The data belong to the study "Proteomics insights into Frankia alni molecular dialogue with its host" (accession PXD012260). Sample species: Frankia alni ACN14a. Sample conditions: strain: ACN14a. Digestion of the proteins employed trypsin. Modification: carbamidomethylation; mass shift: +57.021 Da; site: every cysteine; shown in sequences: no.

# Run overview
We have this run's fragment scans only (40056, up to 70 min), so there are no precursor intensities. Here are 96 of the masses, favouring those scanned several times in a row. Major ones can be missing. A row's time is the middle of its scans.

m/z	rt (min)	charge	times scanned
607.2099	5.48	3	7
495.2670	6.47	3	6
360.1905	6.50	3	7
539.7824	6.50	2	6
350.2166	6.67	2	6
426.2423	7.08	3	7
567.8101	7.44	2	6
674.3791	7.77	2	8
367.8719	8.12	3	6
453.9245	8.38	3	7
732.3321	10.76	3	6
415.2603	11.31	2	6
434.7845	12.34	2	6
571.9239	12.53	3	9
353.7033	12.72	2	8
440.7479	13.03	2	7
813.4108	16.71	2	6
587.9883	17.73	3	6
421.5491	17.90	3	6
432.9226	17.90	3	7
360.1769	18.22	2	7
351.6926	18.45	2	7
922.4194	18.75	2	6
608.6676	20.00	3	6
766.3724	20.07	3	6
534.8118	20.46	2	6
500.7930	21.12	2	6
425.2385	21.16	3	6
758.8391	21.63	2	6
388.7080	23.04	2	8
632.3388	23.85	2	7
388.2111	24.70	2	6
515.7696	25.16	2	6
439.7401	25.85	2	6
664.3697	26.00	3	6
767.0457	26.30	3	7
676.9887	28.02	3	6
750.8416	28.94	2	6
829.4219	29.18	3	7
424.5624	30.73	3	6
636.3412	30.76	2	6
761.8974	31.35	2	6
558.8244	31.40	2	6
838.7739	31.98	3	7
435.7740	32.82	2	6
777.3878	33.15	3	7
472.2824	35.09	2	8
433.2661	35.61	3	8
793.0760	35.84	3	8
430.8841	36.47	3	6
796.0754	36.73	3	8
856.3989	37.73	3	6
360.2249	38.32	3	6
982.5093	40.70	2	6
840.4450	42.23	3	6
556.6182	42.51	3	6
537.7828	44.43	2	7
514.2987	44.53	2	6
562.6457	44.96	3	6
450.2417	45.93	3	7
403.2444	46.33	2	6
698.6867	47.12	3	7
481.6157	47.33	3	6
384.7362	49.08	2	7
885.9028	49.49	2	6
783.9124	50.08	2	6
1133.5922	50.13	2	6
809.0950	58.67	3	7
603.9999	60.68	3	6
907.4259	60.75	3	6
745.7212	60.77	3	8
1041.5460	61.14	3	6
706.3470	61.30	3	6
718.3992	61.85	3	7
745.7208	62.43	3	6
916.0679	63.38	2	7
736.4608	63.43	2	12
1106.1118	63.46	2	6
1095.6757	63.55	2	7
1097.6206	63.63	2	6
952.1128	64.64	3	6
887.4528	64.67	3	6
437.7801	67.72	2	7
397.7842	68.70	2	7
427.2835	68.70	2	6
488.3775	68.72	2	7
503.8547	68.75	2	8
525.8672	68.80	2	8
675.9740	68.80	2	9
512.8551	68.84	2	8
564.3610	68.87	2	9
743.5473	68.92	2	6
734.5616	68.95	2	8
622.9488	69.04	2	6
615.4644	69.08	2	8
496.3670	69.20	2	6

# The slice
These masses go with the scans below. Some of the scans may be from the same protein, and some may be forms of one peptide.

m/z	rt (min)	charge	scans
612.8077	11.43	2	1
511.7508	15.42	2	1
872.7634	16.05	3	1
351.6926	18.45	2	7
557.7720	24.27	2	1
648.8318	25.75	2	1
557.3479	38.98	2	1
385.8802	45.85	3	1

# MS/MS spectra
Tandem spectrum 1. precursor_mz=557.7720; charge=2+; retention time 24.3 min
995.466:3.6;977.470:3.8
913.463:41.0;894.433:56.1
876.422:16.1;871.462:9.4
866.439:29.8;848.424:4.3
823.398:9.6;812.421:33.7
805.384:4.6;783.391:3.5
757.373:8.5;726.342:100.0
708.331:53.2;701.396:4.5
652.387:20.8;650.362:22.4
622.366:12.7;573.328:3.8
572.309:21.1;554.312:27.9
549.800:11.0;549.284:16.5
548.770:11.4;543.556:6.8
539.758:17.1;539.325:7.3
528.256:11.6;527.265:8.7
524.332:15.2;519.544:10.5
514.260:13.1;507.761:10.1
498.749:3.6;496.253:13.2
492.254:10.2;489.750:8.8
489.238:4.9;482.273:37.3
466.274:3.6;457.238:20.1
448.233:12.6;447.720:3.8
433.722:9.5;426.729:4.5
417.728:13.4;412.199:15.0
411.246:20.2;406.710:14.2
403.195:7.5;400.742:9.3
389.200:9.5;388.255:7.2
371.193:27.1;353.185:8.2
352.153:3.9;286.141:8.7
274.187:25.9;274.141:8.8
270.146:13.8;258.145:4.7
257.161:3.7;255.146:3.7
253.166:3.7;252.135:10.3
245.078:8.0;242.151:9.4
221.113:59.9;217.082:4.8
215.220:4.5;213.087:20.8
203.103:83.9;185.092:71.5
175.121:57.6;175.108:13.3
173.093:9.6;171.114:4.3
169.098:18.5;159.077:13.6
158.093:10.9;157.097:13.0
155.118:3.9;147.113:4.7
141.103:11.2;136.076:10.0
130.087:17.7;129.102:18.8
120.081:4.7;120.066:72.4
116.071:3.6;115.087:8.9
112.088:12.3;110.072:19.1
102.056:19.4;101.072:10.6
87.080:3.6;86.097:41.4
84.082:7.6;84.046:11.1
Interpreted peaks: 726.34 b6, 203.10 y2-H2O, 120.07 y1, 221.11 y2, 894.43 b8, 708.33 b6-H2O, 86.10 imm L/I, 482.27 internal-DLRP, 866.44 a8, 371.19 y4-H2O, 102.06 a1, 876.42 b8-H2O, 412.20 b7++, 270.15 internal-PAT, 496.25 b4-H2O, 514.26 b4, 112.09 imm R-NH3, 548.77 precursor-H2O++, 84.05 imm E-H2O, 252.14 internal-PAT-H2O, 823.40 b7, 389.20 y4, 274.14 y3-H2O, 757.37 y7, 245.08 b2, 403.20 b7-H2O++, 489.24 b9-H2O++, 217.08 a2, 805.38 b7-H2O, 426.73 y8-H2O++, 977.47 b9-H2O, 447.72 b8++, 995.47 b9
Sequence: EDLRPDPATT
Posterior probability: 99%
From: Aminoglycoside 6'-N-acetyltransferase (FRAAL2461, Q0RMY6)

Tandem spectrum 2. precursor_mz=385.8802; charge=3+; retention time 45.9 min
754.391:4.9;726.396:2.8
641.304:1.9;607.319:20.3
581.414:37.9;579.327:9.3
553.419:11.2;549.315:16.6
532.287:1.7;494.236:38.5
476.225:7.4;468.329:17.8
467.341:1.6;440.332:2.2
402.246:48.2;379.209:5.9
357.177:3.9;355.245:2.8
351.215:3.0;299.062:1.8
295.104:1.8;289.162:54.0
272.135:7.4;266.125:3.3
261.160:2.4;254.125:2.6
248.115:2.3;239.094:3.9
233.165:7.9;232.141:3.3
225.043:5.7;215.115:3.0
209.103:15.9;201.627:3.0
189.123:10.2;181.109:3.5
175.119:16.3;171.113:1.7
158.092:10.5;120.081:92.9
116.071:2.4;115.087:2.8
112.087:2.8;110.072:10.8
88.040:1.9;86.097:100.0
Interpreted peaks: 86.10 imm L/I, 120.08 imm F, 289.16 y3, 402.25 y4, 494.24 b5, 607.32 b6, 549.32 y5, 175.12 y1, 209.10 b2, 110.07 imm H, 158.09 y1-NH3, 579.33 a6, 233.17 internal-IF-CO, 272.14 y3-NH3, 476.23 b5-H2O, 379.21 b4, 754.39 b7, 357.18 internal-AGID, 181.11 a2, 266.13 b3, 232.14 y2, 215.12 y2-NH3, 201.63 y4++, 351.22 a4, 112.09 imm R-NH3, 726.40 a7, 261.16 internal-IF, 248.12 b3-H2O, 88.04 imm D, 171.11 internal-GI, 532.29 y5-NH3
Sequence: HAGIDIFLGGR
Posterior probability: 99%
From: Aminoglycoside 6'-N-acetyltransferase (FRAAL2461, Q0RMY6)

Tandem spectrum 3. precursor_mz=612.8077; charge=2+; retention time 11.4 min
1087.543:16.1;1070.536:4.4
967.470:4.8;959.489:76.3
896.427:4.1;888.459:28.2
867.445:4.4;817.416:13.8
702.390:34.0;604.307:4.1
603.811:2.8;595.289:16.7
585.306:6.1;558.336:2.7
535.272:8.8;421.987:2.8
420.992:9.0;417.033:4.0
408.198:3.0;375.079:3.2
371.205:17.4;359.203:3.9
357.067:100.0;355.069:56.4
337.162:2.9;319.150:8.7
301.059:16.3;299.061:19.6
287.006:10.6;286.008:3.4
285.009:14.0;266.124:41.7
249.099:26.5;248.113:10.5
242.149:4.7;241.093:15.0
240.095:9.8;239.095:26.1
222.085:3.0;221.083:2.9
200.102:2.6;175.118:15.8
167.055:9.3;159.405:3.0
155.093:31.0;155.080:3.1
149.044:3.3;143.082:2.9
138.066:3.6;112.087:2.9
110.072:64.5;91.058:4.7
Interpreted peaks: 959.49 y10, 110.07 imm H, 266.12 b2, 702.39 y7, 888.46 y9, 249.10 b2-NH3, 1087.54 y11, 175.12 y1, 817.42 y8, 248.11 b2-H2O, 535.27 y11-H2O++, 319.15 b3-H2O, 242.15 internal-QL, 408.20 b4, 337.16 b3, 112.09 imm R-NH3, 143.08 internal-AA, 558.34 y5, 200.10 internal-QA
Sequence: HQAADGSAAQLR
Posterior probability: 99%
From: MinD-like ATPase involved in chromosome partitioning or flagellar assembly (FRAAL0040, Q0RUL6)

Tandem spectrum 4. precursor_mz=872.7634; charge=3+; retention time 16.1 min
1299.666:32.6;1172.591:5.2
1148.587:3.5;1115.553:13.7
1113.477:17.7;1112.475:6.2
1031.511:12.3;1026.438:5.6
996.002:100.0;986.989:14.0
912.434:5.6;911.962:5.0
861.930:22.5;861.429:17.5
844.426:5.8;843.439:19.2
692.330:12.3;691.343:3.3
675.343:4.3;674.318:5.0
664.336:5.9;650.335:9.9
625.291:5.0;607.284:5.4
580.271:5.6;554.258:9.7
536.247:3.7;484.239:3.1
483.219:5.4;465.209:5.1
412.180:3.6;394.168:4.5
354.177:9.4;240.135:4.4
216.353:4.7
Interpreted peaks: 996.00 y21++, 1299.67 y14, 861.93 y18++ isotope, 843.44 y9, 861.43 y18++, 986.99 y21-H2O++, 1115.55 y24++, 1031.51 y22++, 650.34 y14++, 554.26 b7, 607.28 b8-H2O, 483.22 b6, 1172.59 y26++, 465.21 b6-H2O, 911.96 y19++, 625.29 b8, 240.14 internal-PAA, 675.34 y7, 536.25 b7-H2O
Sequence: AAEGGPAAPATPTSHPGSSKPAPSTGSAR with an M+1 precursor
Posterior probability: 90%
From: MinD-like ATPase involved in chromosome partitioning or flagellar assembly (FRAAL0040, Q0RUL6)

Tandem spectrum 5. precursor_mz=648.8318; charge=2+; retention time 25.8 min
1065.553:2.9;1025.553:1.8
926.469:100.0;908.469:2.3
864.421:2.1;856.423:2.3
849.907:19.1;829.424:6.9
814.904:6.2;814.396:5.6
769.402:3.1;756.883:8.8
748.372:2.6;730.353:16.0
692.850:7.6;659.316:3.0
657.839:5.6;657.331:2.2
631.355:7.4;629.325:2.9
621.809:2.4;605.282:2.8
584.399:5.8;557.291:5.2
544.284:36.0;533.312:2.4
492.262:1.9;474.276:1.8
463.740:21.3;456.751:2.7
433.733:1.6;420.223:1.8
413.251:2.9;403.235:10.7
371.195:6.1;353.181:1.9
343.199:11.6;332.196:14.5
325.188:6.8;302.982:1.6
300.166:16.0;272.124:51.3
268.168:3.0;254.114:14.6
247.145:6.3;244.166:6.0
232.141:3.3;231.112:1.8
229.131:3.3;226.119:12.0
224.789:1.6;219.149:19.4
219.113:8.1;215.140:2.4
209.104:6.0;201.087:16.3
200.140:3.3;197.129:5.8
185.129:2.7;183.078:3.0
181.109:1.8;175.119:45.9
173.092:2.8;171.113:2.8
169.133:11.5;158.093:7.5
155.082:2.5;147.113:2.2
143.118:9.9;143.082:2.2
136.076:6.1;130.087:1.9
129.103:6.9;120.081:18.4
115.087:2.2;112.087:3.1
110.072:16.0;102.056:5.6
Interpreted peaks: 926.47 y10, 272.12 b3, 175.12 y1, 544.28 y6, 463.74 y10++, 201.09 b2, 730.35 y8, 254.11 b3-H2O, 343.20 a4, 169.13 internal-VP-CO, 143.12 internal-AV-CO, 158.09 y1-NH3, 829.42 y9, 371.20 b4, 197.13 internal-VP, 102.06 a1, 229.13 y2-NH3, 112.09 imm R-NH3, 659.32 y7, 268.17 internal-AVP, 183.08 b2-H2O, 171.11 internal-AV, 173.09 a2, 155.08 internal-GP, 908.47 y10-H2O, 115.09 internal-AA-CO, 143.08 internal-AA, 353.18 b4-H2O, 1025.55 y11
Sequence: EAAVPVADGPGSAR
Posterior probability: 99%
From: MinD-like ATPase involved in chromosome partitioning or flagellar assembly (FRAAL0040, Q0RUL6)

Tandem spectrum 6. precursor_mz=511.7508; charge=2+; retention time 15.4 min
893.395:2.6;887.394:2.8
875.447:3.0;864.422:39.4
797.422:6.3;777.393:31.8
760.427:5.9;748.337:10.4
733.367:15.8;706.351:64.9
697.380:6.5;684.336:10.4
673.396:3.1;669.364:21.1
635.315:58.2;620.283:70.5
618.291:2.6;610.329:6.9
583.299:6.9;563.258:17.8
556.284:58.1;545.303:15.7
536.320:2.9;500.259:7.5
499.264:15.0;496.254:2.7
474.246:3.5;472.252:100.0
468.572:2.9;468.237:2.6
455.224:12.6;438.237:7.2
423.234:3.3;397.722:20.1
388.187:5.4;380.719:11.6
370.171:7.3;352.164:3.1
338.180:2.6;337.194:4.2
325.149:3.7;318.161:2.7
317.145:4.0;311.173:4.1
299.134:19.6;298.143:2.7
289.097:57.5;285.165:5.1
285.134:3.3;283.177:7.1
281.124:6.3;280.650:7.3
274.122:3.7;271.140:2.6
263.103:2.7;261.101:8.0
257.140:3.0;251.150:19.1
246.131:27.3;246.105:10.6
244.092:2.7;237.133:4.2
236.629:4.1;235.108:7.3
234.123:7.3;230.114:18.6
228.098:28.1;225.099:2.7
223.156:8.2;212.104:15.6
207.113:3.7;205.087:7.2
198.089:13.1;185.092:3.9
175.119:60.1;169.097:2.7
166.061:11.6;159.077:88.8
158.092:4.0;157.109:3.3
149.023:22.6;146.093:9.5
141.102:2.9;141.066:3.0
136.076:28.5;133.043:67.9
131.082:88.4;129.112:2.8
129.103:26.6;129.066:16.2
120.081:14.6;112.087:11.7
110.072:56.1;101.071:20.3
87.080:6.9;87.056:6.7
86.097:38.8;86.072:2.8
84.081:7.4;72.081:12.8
Interpreted peaks: 472.25 y4, 159.08 b2, 131.08 a2, 706.35 y6, 175.12 y1, 635.32 y5, 864.42 y8, 777.39 y7, 136.08 imm Y, 228.10 b3-H2O, 299.13 b4-H2O, 230.11 internal-ASA, 212.10 internal-ASA-H2O, 455.22 y4-NH3, 112.09 imm R-NH3, 246.11 b3, 235.11 internal-AY, 370.17 b5-H2O, 388.19 b5, 317.15 b4, 158.09 y1-NH3, 207.11 internal-AY-CO, 157.11 y1-H2O, 141.07 b2-H2O, 141.10 internal-PA-CO, 129.11 imm R, 169.10 internal-PA, 318.16 y5++, 618.29 y5-NH3, 468.24 y9++
Sequence: SASAAYPAER
Posterior probability: 99%
From: Uncharacterized protein (FRAAL1381, Q0RQY3)

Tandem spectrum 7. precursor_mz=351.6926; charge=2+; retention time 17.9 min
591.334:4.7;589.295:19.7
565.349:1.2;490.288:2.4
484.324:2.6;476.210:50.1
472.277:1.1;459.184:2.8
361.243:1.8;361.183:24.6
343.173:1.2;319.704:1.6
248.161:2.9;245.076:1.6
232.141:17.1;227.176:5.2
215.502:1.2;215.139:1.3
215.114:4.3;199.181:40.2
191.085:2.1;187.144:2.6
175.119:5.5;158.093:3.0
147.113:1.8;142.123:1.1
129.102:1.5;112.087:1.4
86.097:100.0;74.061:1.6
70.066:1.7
Interpreted peaks: none
Sequence: not identified

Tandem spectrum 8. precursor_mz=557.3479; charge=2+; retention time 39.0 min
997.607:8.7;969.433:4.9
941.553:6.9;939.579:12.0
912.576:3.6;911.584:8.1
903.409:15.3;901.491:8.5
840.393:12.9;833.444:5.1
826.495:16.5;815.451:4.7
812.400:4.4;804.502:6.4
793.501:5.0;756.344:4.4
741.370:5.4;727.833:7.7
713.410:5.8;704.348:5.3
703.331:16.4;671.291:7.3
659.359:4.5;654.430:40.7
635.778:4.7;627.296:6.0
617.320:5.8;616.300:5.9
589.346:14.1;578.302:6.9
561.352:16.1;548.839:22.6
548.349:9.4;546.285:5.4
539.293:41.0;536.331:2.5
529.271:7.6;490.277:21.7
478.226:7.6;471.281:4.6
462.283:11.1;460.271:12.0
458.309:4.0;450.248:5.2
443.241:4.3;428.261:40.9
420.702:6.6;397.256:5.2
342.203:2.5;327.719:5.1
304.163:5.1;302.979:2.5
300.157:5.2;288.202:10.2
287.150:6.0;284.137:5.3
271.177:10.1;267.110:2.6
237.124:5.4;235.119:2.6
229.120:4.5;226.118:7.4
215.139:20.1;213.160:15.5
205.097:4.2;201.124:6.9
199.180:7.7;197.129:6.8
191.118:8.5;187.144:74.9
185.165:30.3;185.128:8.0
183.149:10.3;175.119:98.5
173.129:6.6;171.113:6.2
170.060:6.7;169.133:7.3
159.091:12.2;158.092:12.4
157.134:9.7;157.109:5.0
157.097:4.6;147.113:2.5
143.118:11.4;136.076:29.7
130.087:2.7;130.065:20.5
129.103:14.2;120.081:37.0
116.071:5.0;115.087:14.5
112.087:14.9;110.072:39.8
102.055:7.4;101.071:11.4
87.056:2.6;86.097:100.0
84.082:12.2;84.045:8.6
Interpreted peaks: 86.10 imm L/I, 175.12 y1, 654.43 y6, 120.08 imm F, 548.84 precursor-NH3++, 826.50 b8, 112.09 imm R-NH3, 129.10 a2, 158.09 y1-NH3, 460.27 b4, 939.58 b9, 288.20 y2, 271.18 y2-NH3, 911.58 a9, 713.41 b7, 397.26 y7-NH3++, 327.72 y6++, 304.16 b3, 793.50 y7-NH3, 157.11 y1-H2O, 157.10 b2, 443.24 b4-NH3, 458.31 y4
Sequence: VGFRPVGILR
Posterior probability: 99%
From: Aminoglycoside 6'-N-acetyltransferase (FRAAL2461, Q0RMY6)

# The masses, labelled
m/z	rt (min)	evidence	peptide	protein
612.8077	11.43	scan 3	HQAADGSAAQLR	MinD-like ATPase involved in chromosome partitioning or flagellar assembly (Q0RUL6)
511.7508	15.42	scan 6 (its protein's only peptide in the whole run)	SASAAYPAER	Uncharacterized protein (Q0RQY3) (rests on one peptide)
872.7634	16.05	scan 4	AAEGGPAAPATPTSHPGSSKPAPSTGSAR with an M+1 precursor	MinD-like ATPase involved in chromosome partitioning or flagellar assembly (Q0RUL6)
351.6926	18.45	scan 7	not assigned	-
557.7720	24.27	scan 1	EDLRPDPATT	Aminoglycoside 6'-N-acetyltransferase (Q0RMY6)
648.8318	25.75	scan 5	EAAVPVADGPGSAR	MinD-like ATPase involved in chromosome partitioning or flagellar assembly (Q0RUL6)
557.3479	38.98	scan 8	VGFRPVGILR	Aminoglycoside 6'-N-acetyltransferase (Q0RMY6)
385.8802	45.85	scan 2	HAGIDIFLGGR	Aminoglycoside 6'-N-acetyltransferase (Q0RMY6)

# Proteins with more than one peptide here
- Scans 1, 2 and 8: 3 peptides of Aminoglycoside 6'-N-acetyltransferase (FRAAL2461, Q0RMY6). These scans cover residues 84-94, 139-148 and 169-178 of its 178 residues.
- Scans 3, 4 and 5: 3 peptides of MinD-like ATPase involved in chromosome partitioning or flagellar assembly (FRAAL0040, Q0RUL6). These scans cover residues 427-455, 482-495 and 621-632 of its 917 residues.